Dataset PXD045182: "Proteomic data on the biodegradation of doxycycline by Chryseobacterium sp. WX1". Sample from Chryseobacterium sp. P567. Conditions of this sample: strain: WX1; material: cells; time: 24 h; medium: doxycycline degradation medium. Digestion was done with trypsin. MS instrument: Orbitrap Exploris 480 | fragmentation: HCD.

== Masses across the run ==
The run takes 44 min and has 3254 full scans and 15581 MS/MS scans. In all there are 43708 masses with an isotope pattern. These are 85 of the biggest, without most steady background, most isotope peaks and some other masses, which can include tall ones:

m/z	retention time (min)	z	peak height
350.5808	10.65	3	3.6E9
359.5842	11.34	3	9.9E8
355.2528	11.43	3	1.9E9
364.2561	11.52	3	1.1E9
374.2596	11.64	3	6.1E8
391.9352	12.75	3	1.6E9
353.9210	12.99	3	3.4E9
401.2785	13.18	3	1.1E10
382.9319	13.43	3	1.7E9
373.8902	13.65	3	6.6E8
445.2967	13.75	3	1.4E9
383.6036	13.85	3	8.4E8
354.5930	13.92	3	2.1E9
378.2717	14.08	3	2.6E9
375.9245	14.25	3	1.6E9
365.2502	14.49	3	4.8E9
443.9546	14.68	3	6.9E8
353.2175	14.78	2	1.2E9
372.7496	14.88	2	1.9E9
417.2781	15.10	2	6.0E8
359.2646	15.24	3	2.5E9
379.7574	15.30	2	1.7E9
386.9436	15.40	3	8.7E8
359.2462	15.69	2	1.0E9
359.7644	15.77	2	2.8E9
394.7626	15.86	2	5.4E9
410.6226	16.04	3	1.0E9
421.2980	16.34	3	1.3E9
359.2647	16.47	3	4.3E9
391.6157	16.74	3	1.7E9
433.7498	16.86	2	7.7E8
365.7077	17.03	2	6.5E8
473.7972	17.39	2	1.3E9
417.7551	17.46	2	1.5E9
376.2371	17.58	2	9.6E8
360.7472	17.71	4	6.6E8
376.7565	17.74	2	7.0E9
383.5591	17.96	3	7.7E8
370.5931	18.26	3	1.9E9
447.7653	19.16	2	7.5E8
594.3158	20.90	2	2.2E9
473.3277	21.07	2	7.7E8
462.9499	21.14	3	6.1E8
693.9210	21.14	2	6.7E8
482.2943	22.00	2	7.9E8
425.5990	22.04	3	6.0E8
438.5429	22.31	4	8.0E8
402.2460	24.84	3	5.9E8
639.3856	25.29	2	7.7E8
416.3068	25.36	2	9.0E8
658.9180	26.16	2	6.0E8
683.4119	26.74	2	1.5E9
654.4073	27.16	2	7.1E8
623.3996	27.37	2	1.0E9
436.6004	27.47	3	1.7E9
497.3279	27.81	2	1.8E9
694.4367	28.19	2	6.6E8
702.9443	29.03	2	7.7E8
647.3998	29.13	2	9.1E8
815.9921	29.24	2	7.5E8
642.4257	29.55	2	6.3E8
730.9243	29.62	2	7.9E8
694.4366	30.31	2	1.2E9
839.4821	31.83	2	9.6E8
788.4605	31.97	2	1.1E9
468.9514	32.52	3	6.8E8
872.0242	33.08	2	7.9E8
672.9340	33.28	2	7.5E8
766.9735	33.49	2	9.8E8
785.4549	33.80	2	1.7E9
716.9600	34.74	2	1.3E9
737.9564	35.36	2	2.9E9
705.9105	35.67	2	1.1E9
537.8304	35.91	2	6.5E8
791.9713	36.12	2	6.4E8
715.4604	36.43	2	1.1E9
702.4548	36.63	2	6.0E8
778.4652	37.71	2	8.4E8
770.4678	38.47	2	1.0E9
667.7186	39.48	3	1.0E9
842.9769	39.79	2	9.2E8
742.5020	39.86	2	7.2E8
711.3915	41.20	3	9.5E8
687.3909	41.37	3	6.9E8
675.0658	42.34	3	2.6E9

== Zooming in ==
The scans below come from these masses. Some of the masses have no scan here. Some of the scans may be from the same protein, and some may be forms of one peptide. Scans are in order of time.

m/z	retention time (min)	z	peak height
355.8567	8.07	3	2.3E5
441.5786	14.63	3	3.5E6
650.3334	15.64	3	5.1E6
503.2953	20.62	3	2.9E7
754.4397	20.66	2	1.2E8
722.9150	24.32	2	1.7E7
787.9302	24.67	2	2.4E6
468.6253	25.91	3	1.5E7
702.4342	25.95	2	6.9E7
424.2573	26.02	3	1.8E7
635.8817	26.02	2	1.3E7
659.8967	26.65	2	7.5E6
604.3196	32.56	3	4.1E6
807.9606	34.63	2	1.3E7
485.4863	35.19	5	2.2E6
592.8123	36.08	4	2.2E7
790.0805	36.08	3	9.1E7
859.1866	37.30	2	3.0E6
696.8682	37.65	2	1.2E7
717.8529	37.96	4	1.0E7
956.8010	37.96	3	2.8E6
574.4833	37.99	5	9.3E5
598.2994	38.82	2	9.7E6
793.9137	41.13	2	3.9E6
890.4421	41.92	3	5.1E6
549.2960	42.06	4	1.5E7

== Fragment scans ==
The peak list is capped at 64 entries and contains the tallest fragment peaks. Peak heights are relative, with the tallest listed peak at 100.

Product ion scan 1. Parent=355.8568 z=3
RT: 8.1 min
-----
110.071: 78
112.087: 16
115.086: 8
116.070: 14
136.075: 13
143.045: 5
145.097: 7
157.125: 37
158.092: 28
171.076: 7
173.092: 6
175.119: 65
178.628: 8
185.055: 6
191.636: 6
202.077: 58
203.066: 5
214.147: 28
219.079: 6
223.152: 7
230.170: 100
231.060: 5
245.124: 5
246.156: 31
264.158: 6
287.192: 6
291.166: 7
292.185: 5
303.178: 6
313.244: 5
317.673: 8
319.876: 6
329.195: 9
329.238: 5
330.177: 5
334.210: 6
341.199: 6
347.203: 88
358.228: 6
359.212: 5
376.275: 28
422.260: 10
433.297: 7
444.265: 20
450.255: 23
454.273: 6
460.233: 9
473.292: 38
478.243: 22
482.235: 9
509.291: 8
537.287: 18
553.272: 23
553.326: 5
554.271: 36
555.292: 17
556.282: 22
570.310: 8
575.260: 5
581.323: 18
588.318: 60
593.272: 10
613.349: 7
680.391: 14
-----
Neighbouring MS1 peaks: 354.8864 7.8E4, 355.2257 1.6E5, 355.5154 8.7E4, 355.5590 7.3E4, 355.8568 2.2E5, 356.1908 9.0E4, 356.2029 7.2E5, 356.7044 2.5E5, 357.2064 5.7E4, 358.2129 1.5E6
Putative peptide: K(+229.16)DDMTAR, 85%
From: Uncharacterized protein (EG352_17345, A0A1Z3W876, Chryseobacterium indologenes)
Explained peaks: 112.087: imm. R-NH3, 158.092: y1-NH3, 175.119: y1, 230.170: cleaved tag, 246.156: y2, 329.195: y3-H2O, 330.177: y3-NH3, 347.203: y3, 460.233: y4-H2O, 473.292: b2, 478.243: y4, 570.310: b3-H2O, 575.260: y5-H2O, 588.318: b3, 593.272: y5

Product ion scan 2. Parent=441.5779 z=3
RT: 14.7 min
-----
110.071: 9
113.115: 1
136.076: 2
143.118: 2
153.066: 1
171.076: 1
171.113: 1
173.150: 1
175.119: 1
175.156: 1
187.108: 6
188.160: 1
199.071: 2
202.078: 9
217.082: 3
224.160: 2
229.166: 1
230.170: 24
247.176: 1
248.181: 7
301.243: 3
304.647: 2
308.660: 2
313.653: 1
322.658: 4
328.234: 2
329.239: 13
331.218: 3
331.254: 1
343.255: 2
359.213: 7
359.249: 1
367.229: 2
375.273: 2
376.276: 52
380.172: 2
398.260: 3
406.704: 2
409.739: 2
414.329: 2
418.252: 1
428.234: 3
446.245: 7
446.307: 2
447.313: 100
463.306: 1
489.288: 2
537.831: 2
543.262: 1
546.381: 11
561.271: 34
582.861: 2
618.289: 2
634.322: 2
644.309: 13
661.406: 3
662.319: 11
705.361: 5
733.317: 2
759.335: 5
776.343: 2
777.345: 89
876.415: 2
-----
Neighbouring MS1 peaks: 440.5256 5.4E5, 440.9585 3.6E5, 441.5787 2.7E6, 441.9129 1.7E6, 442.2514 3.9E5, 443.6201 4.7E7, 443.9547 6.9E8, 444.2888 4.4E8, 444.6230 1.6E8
Putative peptide: (+229.16)-ESDTDVAK(+229.16), 98%
From: Carboxypeptidase regulatory-like domain-containing protein (EU348_17620, A0A411DRC8, Chryseobacterium indologenes)
Explained peaks: 143.118: int VA-CO, 171.113: int VA, 199.071: int DT-H2O, 217.082: int DT, 224.160: y2^2+, 230.170: cleaved tag, 331.218: a1, 359.213: b1, 359.249: y1-NH3, 376.276: y1, 418.252: a2, 428.234: b2-H2O, 446.245: b2, 447.313: y2, 543.262: b3-H2O, 546.381: y3, 561.271: b3, 634.322: a4, 644.309: b4-H2O, 661.406: y4, 662.319: b4, 759.335: b5-H2O, 777.345: b5, 876.415: b6

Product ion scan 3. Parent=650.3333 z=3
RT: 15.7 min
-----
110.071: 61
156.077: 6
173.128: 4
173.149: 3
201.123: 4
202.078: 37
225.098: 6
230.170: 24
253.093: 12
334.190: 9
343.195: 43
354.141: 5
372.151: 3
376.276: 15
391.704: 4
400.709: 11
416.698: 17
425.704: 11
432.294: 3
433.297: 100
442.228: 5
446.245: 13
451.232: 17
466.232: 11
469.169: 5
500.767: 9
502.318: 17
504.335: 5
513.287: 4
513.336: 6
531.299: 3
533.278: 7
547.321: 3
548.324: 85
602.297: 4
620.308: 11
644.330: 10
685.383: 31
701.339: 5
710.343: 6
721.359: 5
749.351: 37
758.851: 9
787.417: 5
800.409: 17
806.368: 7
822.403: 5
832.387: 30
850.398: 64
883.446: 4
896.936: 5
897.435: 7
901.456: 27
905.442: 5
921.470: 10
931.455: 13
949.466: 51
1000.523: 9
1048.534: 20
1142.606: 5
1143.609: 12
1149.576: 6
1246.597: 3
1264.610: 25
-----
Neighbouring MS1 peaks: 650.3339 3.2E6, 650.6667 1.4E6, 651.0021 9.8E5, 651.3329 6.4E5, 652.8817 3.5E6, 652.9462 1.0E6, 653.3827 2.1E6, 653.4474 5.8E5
Putative peptide: (+229.16)-TDSSETVVTDHN(+0.98)GK(+229.16), 99%
From: Uncharacterized protein (EG352_17345, A0A1Z3W876, Chryseobacterium indologenes)
Explained peaks: 110.071: imm. H, 173.128: int TV-CO, 201.123: int TV, 225.098: int DH-CO, 230.170: cleaved tag, 253.093: int DH, 343.195: y4^2+, 354.141: int TDH, 376.276: y1, 391.704: y5-H2O^2+, 400.709: y5^2+, 433.297: y2, 442.228: y6-H2O^2+, 446.245: b2, 451.232: y6^2+, 469.169: int TDHN(+0.98), 500.767: y7^2+, 531.299: y3-NH3, 533.278: b3, 548.324: y3, 602.297: b4-H2O, 620.308: b4, 644.330: precursor-H2O^3+, 685.383: y4, 701.339: b11^2+, 721.359: a5, 749.351: b5, 758.851: b12^2+, 800.409: y5, 822.403: a6, 832.387: b6-H2O, 850.398: b6, 883.446: y6-H2O, 901.456: y6, 921.470: a7, 931.455: b7-H2O, 949.466: b7, 1000.523: y7, 1048.534: b8, 1149.576: b9, 1246.597: b10-H2O, 1264.610: b10

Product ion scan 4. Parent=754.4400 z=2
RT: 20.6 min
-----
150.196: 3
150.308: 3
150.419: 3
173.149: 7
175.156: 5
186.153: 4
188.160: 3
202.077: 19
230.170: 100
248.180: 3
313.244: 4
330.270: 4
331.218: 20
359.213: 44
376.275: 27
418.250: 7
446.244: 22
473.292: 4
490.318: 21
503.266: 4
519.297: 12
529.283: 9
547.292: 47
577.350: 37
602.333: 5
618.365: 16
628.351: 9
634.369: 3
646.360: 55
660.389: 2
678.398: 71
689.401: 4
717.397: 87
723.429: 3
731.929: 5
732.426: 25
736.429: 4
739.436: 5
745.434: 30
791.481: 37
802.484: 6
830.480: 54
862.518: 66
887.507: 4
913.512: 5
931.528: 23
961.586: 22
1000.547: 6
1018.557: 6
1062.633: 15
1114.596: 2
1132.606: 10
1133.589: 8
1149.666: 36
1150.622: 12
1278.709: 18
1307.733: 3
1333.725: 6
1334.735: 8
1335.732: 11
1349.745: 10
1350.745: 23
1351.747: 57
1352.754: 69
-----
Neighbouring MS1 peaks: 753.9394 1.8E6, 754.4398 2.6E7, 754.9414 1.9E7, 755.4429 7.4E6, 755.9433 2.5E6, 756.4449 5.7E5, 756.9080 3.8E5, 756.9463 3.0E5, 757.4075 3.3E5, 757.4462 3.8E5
Putative peptide: (+229.16)-ESTVAITSNK(+229.16), 99%
From: Uncharacterized protein (EG352_17345, A0A1Z3W876, Chryseobacterium indologenes)
Explained peaks: 230.170: cleaved tag, 331.218: a1, 359.213: b1, 376.275: y1, 418.250: a2, 446.244: b2, 473.292: y2-NH3, 490.318: y2, 519.297: a3, 529.283: b3-H2O, 547.292: b3, 577.350: y3, 618.365: a4, 628.351: b4-H2O, 646.360: b4, 660.389: y4-H2O, 678.398: y4, 689.401: a5, 717.397: b5, 745.434: precursor-H2O^2+, 791.481: y5, 802.484: a6, 830.480: b6, 862.518: y6, 913.512: b7-H2O, 931.528: b7, 961.586: y7, 1000.547: b8-H2O, 1018.557: b8, 1062.633: y8, 1114.596: b9-H2O, 1132.606: b9, 1149.666: y9

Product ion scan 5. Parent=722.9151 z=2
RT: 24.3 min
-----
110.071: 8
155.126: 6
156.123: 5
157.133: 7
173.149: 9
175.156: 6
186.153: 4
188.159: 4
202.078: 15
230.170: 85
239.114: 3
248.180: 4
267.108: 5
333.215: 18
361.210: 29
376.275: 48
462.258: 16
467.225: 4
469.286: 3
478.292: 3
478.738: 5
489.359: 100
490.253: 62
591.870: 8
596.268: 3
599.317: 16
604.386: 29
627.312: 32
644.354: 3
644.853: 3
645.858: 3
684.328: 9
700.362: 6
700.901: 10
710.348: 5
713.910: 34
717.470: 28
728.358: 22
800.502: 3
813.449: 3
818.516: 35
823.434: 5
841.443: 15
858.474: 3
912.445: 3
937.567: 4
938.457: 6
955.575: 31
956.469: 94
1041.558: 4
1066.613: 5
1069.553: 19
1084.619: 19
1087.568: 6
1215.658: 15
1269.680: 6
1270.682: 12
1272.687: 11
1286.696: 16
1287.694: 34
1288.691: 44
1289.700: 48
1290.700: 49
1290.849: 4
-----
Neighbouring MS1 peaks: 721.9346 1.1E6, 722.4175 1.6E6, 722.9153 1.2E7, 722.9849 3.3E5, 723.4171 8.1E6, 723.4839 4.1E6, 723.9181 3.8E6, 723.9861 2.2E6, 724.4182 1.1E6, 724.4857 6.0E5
Putative peptide: (+229.16)-MEHTLDIK(+229.16), 99%
From: L-lysine-epsilon aminotransferase (EU348_22120, A0A411DTT3, Chryseobacterium indologenes)
Explained peaks: 110.071: imm. H, 230.170: cleaved tag, 239.114: int HT, 267.108: int EH, 333.215: a1, 361.210: b1, 376.275: y1, 462.258: a2, 467.225: int HTLD, 469.286: y6-H2O^2+, 478.292: y6^2+, 478.738: b6^2+, 489.359: y2, 490.253: b2, 599.317: a3, 604.386: y3, 627.312: b3, 700.362: a4, 710.348: b4-H2O, 713.910: precursor-H2O^2+, 717.470: y4, 728.358: b4, 800.502: y5-H2O, 813.449: a5, 818.516: y5, 823.434: b5-H2O, 841.443: b5, 937.567: y6-H2O, 938.457: b6-H2O, 955.575: y6, 956.469: b6, 1041.558: a7, 1066.613: y7-H2O, 1069.553: b7, 1084.619: y7

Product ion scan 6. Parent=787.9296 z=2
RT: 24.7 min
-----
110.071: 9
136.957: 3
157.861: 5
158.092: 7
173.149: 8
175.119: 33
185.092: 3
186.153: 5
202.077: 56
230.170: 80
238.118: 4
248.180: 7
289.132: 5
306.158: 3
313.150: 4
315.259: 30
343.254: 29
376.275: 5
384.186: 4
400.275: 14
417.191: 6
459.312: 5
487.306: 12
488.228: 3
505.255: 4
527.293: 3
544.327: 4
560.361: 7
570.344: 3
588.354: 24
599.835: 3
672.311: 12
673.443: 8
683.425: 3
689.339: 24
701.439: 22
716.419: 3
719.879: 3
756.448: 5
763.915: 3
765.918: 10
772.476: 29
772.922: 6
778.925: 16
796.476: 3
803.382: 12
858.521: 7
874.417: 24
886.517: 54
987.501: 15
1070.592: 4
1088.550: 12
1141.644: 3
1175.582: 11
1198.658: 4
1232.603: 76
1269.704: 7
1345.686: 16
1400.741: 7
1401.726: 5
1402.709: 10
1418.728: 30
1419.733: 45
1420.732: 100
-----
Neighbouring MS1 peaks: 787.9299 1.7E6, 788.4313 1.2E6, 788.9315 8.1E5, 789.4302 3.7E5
Putative peptide: (+229.16)-IGSTIANPSAGAMR, 99%
From: T9SS type A sorting domain-containing protein (EU348_13510, A0A411DP44, Chryseobacterium indologenes)
Explained peaks: 158.092: y1-NH3, 175.119: y1, 185.092: int PS, 230.170: cleaved tag, 289.132: y2-NH3, 306.158: y2, 313.150: int PSAG, 315.259: a1, 343.254: b1, 384.186: int PSAGA, 400.275: b2, 417.191: y4-NH3, 459.312: a3, 487.306: b3, 488.228: y5-NH3, 505.255: y5, 560.361: a4, 570.344: b4-H2O, 588.354: b4, 672.311: y7-NH3, 673.443: a5, 683.425: b5-H2O, 689.339: y7, 701.439: b5, 772.476: b6, 778.925: precursor-H2O^2+, 803.382: y8, 858.521: a7, 874.417: y9, 886.517: b7, 987.501: y10, 1088.550: y11, 1141.644: b10, 1175.582: y12, 1198.658: b11, 1232.603: y13, 1269.704: b12, 1400.741: b13

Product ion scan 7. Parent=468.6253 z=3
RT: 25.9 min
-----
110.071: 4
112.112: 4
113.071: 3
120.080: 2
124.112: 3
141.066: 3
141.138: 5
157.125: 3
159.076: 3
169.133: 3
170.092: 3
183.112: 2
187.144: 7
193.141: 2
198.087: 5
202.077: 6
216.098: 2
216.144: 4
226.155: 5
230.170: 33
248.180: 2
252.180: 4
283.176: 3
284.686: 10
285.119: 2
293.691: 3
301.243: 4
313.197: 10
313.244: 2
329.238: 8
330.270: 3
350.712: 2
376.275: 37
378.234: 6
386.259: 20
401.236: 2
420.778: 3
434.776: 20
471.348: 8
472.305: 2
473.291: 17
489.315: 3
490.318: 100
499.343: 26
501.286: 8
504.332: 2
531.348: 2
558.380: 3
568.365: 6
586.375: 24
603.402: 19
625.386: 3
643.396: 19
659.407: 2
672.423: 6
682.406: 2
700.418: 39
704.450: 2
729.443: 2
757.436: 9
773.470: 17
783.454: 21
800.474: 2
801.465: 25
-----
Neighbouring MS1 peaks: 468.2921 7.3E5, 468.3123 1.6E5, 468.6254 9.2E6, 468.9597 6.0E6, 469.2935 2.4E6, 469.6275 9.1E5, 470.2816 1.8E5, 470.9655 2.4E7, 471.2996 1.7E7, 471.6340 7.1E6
Putative peptide: (+229.16)-VGLSGGTLNK(+229.16), 99%
From: Outer membrane protein beta-barrel domain-containing protein (EU348_06360, A0A411DKD2, Chryseobacterium indologenes)
Explained peaks: 141.066: int GT-H2O, 159.076: int GT, 198.087: int GGT-H2O, 216.098: int GGT, 230.170: cleaved tag, 293.691: y3-NH3^2+, 301.243: a1, 329.238: b1, 376.275: y1, 386.259: b2, 401.236: y6-NH3^2+, 471.348: a3, 472.305: y2-H2O, 473.291: y2-NH3, 490.318: y2, 499.343: b3, 558.380: a4, 568.365: b4-H2O, 586.375: b4, 603.402: y3, 625.386: b5-H2O, 643.396: b5, 672.423: a6, 682.406: b6-H2O, 700.418: b6, 704.450: y4, 773.470: a7, 783.454: b7-H2O, 800.474: y6-H2O, 801.465: b7

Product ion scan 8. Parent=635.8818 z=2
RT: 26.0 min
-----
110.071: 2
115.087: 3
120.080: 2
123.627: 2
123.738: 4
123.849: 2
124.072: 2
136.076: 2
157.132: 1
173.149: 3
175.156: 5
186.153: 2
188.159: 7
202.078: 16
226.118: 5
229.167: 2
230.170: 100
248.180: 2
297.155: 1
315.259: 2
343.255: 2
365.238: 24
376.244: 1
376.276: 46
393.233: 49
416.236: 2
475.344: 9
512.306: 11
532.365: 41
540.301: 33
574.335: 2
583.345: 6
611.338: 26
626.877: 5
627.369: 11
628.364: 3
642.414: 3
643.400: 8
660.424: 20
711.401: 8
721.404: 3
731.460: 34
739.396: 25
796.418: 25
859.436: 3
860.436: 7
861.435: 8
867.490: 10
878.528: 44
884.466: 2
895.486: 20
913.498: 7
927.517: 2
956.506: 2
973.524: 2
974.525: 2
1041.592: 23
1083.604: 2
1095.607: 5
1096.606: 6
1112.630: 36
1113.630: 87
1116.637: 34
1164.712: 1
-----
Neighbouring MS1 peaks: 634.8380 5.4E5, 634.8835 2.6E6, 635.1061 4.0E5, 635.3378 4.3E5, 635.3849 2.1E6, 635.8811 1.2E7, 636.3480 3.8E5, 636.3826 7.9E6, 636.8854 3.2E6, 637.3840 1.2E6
Putative peptide: (+229.16)-YFAQGVK(+229.16), 99%
From: Carboxypeptidase regulatory-like domain-containing protein (EU348_17620, A0A411DRC8, Chryseobacterium indologenes)
Explained peaks: 120.080: imm. F, 136.076: imm. Y, 230.170: cleaved tag, 365.238: a1, 376.276: y1, 393.233: b1, 475.344: y2, 512.306: a2, 532.365: y3, 540.301: b2, 583.345: a3, 611.338: b3, 626.877: precursor-H2O^2+, 627.369: precursor-NH3^2+, 642.414: y4-H2O, 643.400: y4-NH3, 660.424: y4, 711.401: a4, 731.460: y5, 739.396: b4, 796.418: b5, 867.490: a6, 878.528: y6, 895.486: b6

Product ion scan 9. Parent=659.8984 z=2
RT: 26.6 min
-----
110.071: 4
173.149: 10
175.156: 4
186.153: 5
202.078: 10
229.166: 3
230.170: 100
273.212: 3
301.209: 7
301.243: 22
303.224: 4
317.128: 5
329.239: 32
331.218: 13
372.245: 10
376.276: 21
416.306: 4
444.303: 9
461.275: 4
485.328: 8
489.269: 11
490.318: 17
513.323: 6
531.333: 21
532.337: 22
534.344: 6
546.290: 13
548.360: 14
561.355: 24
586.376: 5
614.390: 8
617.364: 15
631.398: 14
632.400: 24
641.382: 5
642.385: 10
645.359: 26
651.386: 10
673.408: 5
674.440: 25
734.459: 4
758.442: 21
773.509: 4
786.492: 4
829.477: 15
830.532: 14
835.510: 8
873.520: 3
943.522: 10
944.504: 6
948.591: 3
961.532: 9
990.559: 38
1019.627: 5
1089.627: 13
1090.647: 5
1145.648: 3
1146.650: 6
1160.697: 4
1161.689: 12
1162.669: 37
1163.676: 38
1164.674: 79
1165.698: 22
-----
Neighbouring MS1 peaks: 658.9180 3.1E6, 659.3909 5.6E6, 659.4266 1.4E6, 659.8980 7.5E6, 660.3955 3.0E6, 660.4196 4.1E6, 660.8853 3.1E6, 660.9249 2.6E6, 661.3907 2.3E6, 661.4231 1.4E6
Putative peptide: (+229.16)-VC(+57.02)GVLANK(+229.16), 99%
From: L-lysine-epsilon aminotransferase (EU348_22120, A0A411DTT3, Chryseobacterium indologenes)
Explained peaks: 230.170: cleaved tag, 301.243: a1, 317.128: int C(+57.02)GV, 329.239: b1, 376.276: y1, 461.275: a2, 489.269: b2, 490.318: y2, 546.290: b3, 561.355: y3, 617.364: a4, 645.359: b4, 651.386: precursor-NH3^2+, 674.440: y4, 758.442: b5, 773.509: y5, 829.477: b6, 830.532: y6, 943.522: b7, 990.559: y7

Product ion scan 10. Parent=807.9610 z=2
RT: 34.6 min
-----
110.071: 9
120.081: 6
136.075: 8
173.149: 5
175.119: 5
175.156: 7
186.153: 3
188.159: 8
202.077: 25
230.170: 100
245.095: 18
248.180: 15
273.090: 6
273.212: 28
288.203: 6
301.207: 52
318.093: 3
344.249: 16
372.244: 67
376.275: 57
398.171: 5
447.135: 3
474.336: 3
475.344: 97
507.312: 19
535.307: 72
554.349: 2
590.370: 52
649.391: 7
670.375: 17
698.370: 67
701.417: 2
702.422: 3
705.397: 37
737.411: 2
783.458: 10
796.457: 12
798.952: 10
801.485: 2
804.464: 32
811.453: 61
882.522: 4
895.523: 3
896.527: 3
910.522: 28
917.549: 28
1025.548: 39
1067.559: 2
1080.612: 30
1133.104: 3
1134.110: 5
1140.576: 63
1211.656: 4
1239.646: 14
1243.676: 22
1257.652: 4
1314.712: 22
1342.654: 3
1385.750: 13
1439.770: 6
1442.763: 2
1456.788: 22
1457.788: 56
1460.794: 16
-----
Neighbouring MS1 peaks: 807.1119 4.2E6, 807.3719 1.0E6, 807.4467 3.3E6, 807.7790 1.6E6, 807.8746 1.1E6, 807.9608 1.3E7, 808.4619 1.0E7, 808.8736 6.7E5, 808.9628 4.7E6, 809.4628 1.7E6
Putative peptide: (+229.16)-AAYYLVDDVK(+229.16), 99%
From: Carboxypeptidase regulatory-like domain-containing protein (EU348_17620, A0A411DRC8, Chryseobacterium indologenes)
Explained peaks: 136.075: imm. Y, 230.170: cleaved tag, 273.212: a1, 301.207: b1, 344.249: a2, 372.244: b2, 376.275: y1, 398.171: int AYY, 475.344: y2, 507.312: a3, 535.307: b3, 590.370: y3, 670.375: a4, 698.370: b4, 705.397: y4, 783.458: a5, 798.952: precursor-H2O^2+, 804.464: y5, 811.453: b5, 882.522: a6, 910.522: b6, 917.549: y6, 1025.548: b7, 1080.612: y7, 1140.576: b8, 1211.656: a9, 1239.646: b9, 1243.676: y8, 1314.712: y9

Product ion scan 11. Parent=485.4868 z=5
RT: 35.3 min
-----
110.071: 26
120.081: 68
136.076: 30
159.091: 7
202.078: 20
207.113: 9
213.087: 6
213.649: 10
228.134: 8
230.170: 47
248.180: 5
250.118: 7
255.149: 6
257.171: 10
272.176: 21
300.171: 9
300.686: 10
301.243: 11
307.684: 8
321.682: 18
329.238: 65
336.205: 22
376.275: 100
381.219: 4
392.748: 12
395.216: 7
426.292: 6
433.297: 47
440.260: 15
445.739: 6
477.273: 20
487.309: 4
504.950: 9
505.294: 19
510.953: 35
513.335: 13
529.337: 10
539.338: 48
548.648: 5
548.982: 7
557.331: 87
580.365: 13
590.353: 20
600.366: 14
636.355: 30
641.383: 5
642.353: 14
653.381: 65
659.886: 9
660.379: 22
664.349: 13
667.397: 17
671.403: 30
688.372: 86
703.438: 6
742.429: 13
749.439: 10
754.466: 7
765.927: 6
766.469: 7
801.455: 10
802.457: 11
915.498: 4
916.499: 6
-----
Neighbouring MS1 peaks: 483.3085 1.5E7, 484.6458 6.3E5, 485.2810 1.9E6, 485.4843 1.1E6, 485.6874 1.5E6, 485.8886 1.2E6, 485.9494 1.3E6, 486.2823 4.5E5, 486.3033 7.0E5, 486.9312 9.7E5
Putative peptide: (+229.16)-FQHFTAK(+229.16)PDIISFGK(+229.16), 99%
From: L-lysine-epsilon aminotransferase (EU348_22120, A0A411DTT3, Chryseobacterium indologenes)
Explained peaks: 110.071: imm. H, 120.081: imm. F, 230.170: cleaved tag, 321.682: b3^2+, 376.275: y1, 395.216: b4^2+, 433.297: y2, 440.260: b7^3+, 445.739: b5^2+, 505.294: b2, 510.953: b9^3+, 548.648: b10^3+, 548.982: b10^3+ isotope, 580.365: y3, 641.383: int AK(+229.16)PD, 642.353: b3, 659.886: b7^2+, 667.397: y4, 765.927: b9^2+

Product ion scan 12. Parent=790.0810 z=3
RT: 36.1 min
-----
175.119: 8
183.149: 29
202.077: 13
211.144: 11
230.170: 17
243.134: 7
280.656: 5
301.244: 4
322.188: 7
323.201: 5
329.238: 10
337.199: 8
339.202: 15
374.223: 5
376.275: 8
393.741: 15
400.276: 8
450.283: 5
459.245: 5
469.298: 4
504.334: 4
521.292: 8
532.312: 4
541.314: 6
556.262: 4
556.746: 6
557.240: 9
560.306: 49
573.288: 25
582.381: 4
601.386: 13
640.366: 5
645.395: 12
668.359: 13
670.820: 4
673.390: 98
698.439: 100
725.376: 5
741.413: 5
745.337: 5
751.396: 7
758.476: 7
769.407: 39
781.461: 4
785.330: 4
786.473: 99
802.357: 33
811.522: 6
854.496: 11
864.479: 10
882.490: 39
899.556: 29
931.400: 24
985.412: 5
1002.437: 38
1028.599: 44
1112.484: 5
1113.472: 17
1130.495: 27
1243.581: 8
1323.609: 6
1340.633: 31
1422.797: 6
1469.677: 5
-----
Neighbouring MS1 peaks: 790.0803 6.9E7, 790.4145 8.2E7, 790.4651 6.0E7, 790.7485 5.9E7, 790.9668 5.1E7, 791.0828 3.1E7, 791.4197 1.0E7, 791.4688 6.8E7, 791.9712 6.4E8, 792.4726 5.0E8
Putative peptide: (+229.16)-VAC(+57.02)IIIEPIQAEGGDNHFR, 99%
From: L-lysine-epsilon aminotransferase (EU348_22120, A0A411DTT3, Chryseobacterium indologenes)
Explained peaks: 175.119: y1, 183.149: int PI-CO, 211.144: int PI, 230.170: cleaved tag, 243.134: int IE, 301.244: a1, 322.188: y2, 329.238: b1, 339.202: int PIQ, 400.276: b2, 459.245: y3, 469.298: int IIIE, 532.312: a3, 556.262: y4-NH3, 556.746: y10-H2O^2+, 557.240: y10-NH3^2+, 560.306: b3, 573.288: y4, 645.395: a4, 670.820: y12^2+, 673.390: b4, 745.337: y6, 758.476: a5, 785.330: y7-NH3, 786.473: b5, 802.357: y7, 899.556: b6, 931.400: y8, 985.412: y9-NH3, 1002.437: y9, 1028.599: b7, 1112.484: y10-H2O, 1113.472: y10-NH3, 1130.495: y10, 1243.581: y11, 1323.609: y12-NH3, 1340.633: y12, 1469.677: y13

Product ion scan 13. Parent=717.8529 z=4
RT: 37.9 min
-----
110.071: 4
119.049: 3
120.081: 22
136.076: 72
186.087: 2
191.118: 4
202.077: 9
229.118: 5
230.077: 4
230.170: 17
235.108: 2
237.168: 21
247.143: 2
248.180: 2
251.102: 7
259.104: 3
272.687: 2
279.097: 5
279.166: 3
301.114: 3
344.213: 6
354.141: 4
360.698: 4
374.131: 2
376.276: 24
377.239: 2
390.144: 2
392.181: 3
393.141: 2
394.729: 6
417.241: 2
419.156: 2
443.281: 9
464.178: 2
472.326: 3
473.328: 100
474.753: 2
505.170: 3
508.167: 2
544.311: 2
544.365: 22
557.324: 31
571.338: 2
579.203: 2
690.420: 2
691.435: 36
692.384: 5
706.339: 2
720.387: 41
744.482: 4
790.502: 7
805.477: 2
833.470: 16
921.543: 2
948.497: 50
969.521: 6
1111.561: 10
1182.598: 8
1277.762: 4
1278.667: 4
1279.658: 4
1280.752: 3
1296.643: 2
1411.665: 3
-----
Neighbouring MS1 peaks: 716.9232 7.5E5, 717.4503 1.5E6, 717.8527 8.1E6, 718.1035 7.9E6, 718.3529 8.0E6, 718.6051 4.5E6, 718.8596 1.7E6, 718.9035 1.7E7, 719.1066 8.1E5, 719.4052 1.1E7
Putative peptide: (+229.16)-NVNYIDYANDYDSGNMVFAPK(+229.16), 99%
From: Carboxypeptidase regulatory-like domain-containing protein (EU348_17620, A0A411DRC8, Chryseobacterium indologenes)
Explained peaks: 120.081: imm. F, 136.076: imm. Y, 186.087: int AN, 229.118: int ID, 230.077: int ND, 230.170: cleaved tag, 235.108: int YA, 237.168: y2^2+, 247.143: int VF, 251.102: int DY-CO, 259.104: int SGN, 272.687: y3^2+, 279.097: int DY, 301.114: int AND, 344.213: b1, 374.131: int DSGN, 376.276: y1, 390.144: int SGNM, 392.181: int YID, 393.141: int NDY, 443.281: b2, 464.178: int DYAN, 473.328: y2, 508.167: int NDYD, 544.365: y3, 557.324: b3, 691.435: y4, 720.387: b4, 790.502: y5, 805.477: a5, 833.470: b5, 921.543: y6, 948.497: b6, 1111.561: b7, 1182.598: b8, 1296.643: b9, 1411.665: b10

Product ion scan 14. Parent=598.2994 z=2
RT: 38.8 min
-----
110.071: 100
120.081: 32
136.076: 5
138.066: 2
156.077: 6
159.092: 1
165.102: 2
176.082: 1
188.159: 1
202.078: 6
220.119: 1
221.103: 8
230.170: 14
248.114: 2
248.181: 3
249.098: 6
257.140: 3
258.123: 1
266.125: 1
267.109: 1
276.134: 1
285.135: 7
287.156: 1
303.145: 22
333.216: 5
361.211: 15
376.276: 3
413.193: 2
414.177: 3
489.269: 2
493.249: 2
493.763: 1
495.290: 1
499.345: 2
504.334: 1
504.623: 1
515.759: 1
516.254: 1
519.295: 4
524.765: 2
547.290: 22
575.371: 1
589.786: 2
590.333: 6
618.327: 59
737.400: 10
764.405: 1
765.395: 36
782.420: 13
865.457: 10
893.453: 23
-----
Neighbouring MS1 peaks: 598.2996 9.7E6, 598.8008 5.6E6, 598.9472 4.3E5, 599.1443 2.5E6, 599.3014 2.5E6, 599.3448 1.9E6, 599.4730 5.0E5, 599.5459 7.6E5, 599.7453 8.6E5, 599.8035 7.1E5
Putative peptide: (+229.16)-MWAFQHF, 98%
From: L-lysine-epsilon aminotransferase (EU348_22120, A0A411DTT3, Chryseobacterium indologenes)
Explained peaks: 110.071: imm. H, 120.081: imm. F, 159.092: imm. W, 230.170: cleaved tag, 258.123: int WA, 266.125: int QH, 276.134: int FQ, 285.135: y2-H2O, 303.145: y2, 333.216: a1, 361.211: b1, 413.193: y3-H2O, 414.177: y3-NH3, 515.759: b6^2+, 519.295: a2, 547.290: b2, 589.786: precursor-NH3^2+, 590.333: a3, 618.327: b3, 737.400: a4, 765.395: b4, 865.457: a5, 893.453: b5

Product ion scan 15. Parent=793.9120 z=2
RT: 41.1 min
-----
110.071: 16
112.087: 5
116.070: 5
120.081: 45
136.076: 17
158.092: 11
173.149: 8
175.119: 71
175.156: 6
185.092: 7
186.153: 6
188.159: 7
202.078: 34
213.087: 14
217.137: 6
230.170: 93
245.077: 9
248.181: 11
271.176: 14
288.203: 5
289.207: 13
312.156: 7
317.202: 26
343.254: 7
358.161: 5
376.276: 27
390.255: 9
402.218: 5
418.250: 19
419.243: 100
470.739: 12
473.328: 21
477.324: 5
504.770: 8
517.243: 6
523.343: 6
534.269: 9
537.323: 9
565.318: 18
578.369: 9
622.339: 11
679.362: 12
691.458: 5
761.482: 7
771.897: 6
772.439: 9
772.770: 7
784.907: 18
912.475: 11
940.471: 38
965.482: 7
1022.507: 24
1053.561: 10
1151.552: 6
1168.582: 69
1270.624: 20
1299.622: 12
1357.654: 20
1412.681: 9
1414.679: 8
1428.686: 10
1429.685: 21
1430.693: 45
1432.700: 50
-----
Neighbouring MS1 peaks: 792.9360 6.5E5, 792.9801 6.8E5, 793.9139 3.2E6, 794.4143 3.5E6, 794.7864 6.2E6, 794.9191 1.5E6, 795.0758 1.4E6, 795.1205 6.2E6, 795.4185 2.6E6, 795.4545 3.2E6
Putative peptide: (+229.16)-STFGGNFIDMLR, 99%
From: L-lysine-epsilon aminotransferase (EU348_22120, A0A411DTT3, Chryseobacterium indologenes)
Explained peaks: 112.087: imm. R-NH3, 120.081: imm. F, 158.092: y1-NH3, 175.119: y1, 230.170: cleaved tag, 271.176: y2-NH3, 288.203: y2, 289.207: a1, 317.202: b1, 390.255: a2, 402.218: y3-NH3, 418.250: b2, 419.243: y3, 517.243: y4-NH3, 534.269: y4, 537.323: a3, 565.318: b3, 622.339: b4, 679.362: b5, 784.907: precursor-H2O^2+, 912.475: a7, 940.471: b7, 965.482: y8, 1022.507: y9, 1053.561: b8, 1151.552: b9-NH3, 1168.582: b9, 1270.624: y11, 1299.622: b10

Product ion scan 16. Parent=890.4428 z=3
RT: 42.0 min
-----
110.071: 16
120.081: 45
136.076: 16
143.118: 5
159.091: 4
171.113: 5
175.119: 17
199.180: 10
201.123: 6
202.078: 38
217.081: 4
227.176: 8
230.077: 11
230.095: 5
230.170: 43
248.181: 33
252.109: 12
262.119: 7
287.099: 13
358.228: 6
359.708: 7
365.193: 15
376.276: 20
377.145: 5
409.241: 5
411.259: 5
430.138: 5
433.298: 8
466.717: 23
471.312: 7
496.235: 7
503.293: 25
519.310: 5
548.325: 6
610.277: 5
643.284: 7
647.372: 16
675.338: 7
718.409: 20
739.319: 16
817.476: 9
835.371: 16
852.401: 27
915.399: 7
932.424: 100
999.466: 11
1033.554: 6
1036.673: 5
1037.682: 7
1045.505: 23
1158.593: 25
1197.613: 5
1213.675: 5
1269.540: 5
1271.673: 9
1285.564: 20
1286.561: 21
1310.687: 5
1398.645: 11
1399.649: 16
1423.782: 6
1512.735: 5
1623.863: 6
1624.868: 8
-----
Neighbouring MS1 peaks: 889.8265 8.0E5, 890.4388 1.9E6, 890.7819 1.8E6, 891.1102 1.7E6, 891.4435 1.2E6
Putative peptide: NHLMNELFNDGLIILPC(+57.02)GDQSLR, 99%
From: L-lysine-epsilon aminotransferase (EU348_22120, A0A411DTT3, Chryseobacterium indologenes)
Explained peaks: 110.071: imm. H, 120.081: imm. F, 143.118: int GL-CO, 171.113: int GL, 175.119: y1, 199.180: int LI-CO, 201.123: int SL, 227.176: int LI, 230.077: int ND, 252.109: b2, 262.119: int FN, 287.099: int NDG, 365.193: b3, 377.145: int FND, 430.138: int PC(+57.02)GD, 466.717: y8^2+, 496.235: b4, 503.293: y4, 610.277: b5, 643.284: b11^2+, 675.338: y6, 739.319: b6, 835.371: y7, 852.401: b7, 915.399: y8-NH3, 932.424: y8, 999.466: b8, 1045.505: y9, 1158.593: y10, 1271.673: y11, 1285.564: b11, 1286.561: b11 isotope, 1398.645: b12, 1399.649: b12 isotope, 1423.782: y13-H2O

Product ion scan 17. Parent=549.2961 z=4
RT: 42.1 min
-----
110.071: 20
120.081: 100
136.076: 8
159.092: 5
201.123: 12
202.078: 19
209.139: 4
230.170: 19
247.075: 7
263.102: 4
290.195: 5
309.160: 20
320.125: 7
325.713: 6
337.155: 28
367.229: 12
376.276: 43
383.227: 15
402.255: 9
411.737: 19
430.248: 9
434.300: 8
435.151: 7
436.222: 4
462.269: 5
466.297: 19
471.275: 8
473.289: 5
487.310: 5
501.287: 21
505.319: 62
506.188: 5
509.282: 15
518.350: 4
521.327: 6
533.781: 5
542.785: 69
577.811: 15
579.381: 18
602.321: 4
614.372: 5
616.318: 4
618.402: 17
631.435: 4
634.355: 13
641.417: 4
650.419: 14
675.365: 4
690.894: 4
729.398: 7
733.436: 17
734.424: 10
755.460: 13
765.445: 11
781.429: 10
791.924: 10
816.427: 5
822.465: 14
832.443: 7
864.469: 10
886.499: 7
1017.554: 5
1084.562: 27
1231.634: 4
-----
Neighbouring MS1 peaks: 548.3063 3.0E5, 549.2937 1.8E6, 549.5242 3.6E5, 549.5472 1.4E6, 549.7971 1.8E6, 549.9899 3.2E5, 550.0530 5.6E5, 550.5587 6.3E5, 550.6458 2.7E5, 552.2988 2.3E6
Putative peptide: (+229.16)-HVLADGFDFVMDIEK(+229.16), 99%
From: L-lysine-epsilon aminotransferase (EU348_22120, A0A411DTT3, Chryseobacterium indologenes)
Explained peaks: 110.071: imm. H, 120.081: imm. F, 230.170: cleaved tag, 247.075: int MD, 263.102: int FD, 290.195: b3^2+, 320.125: int DGF, 325.713: b4^2+, 367.229: b1, 376.276: y1, 383.227: b5^2+, 411.737: b6^2+, 435.151: int DGFD, 466.297: b2, 487.310: y2-H2O, 505.319: y2, 533.781: b8-H2O^2+, 542.785: b8^2+, 579.381: b3, 616.318: b9^2+, 618.402: y3, 650.419: b4, 733.436: y4, 765.445: b5, 822.465: b6, 864.469: y5, 1084.562: b8, 1231.634: b9

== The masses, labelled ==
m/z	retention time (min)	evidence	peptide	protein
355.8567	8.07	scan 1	K(+229.16)DDMTAR	Uncharacterized protein (A0A1Z3W876)
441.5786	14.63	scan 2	(+229.16)-ESDTDVAK(+229.16)	Carboxypeptidase regulatory-like domain-containing protein (A0A411DRC8)
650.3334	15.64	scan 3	(+229.16)-TDSSETVVTDHN(+0.98)GK(+229.16)	Uncharacterized protein (A0A1Z3W876)
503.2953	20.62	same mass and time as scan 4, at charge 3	(+229.16)-ESTVAITSNK(+229.16)	Uncharacterized protein (A0A1Z3W876)
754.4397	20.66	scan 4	(+229.16)-ESTVAITSNK(+229.16)	Uncharacterized protein (A0A1Z3W876)
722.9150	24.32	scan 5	(+229.16)-MEHTLDIK(+229.16)	L-lysine-epsilon aminotransferase (A0A411DTT3)
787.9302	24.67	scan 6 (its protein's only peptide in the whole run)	(+229.16)-IGSTIANPSAGAMR	T9SS type A sorting domain-containing protein (A0A411DP44) (rests on one peptide)
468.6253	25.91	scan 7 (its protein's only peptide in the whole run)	(+229.16)-VGLSGGTLNK(+229.16)	Outer membrane protein beta-barrel domain-containing protein (A0A411DKD2) (rests on one peptide)
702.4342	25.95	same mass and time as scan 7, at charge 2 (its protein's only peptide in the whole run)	(+229.16)-VGLSGGTLNK(+229.16)	Outer membrane protein beta-barrel domain-containing protein (A0A411DKD2) (rests on one peptide)
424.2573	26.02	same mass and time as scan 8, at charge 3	(+229.16)-YFAQGVK(+229.16)	Carboxypeptidase regulatory-like domain-containing protein (A0A411DRC8)
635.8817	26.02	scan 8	(+229.16)-YFAQGVK(+229.16)	Carboxypeptidase regulatory-like domain-containing protein (A0A411DRC8)
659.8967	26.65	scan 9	(+229.16)-VC(+57.02)GVLANK(+229.16)	L-lysine-epsilon aminotransferase (A0A411DTT3)
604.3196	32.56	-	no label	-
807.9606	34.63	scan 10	(+229.16)-AAYYLVDDVK(+229.16)	Carboxypeptidase regulatory-like domain-containing protein (A0A411DRC8)
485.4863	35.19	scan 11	(+229.16)-FQHFTAK(+229.16)PDIISFGK(+229.16)	L-lysine-epsilon aminotransferase (A0A411DTT3)
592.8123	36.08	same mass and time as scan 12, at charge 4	(+229.16)-VAC(+57.02)IIIEPIQAEGGDNHFR	L-lysine-epsilon aminotransferase (A0A411DTT3)
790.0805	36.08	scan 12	(+229.16)-VAC(+57.02)IIIEPIQAEGGDNHFR	L-lysine-epsilon aminotransferase (A0A411DTT3)
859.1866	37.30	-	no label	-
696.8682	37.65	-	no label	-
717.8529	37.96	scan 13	(+229.16)-NVNYIDYANDYDSGNMVFAPK(+229.16)	Carboxypeptidase regulatory-like domain-containing protein (A0A411DRC8)
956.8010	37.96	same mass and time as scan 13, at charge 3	(+229.16)-NVNYIDYANDYDSGNMVFAPK(+229.16)	Carboxypeptidase regulatory-like domain-containing protein (A0A411DRC8)
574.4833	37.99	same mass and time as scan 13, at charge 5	(+229.16)-NVNYIDYANDYDSGNMVFAPK(+229.16)	Carboxypeptidase regulatory-like domain-containing protein (A0A411DRC8)
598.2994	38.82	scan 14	(+229.16)-MWAFQHF	L-lysine-epsilon aminotransferase (A0A411DTT3)
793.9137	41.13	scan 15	(+229.16)-STFGGNFIDMLR	L-lysine-epsilon aminotransferase (A0A411DTT3)
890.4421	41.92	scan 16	NHLMNELFNDGLIILPC(+57.02)GDQSLR	L-lysine-epsilon aminotransferase (A0A411DTT3)
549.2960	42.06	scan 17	(+229.16)-HVLADGFDFVMDIEK(+229.16)	L-lysine-epsilon aminotransferase (A0A411DTT3)

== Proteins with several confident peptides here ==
- Scans 1, 3 and 4: 3 peptides of Uncharacterized protein (EG352_17345, A0A1Z3W876, Chryseobacterium indologenes). These scans cover residues 32-45, 88-97 and 116-122 of its 144 residues.
- Scans 2, 8, 10 and 13: 4 peptides of Carboxypeptidase regulatory-like domain-containing protein (EU348_17620, A0A411DRC8, Chryseobacterium indologenes). These scans cover residues 455-464, 534-541, 695-701 and 921-941 of its 958 residues.
- Scans 5, 9, 11, 12, 14, 15, 16 and 17: 8 peptides of L-lysine-epsilon aminotransferase (EU348_22120, A0A411DTT3, Chryseobacterium indologenes). These scans cover residues 1-8, 19-33, 224-242, 275-292, 296-303, 322-333 and 393-415 of its 441 residues.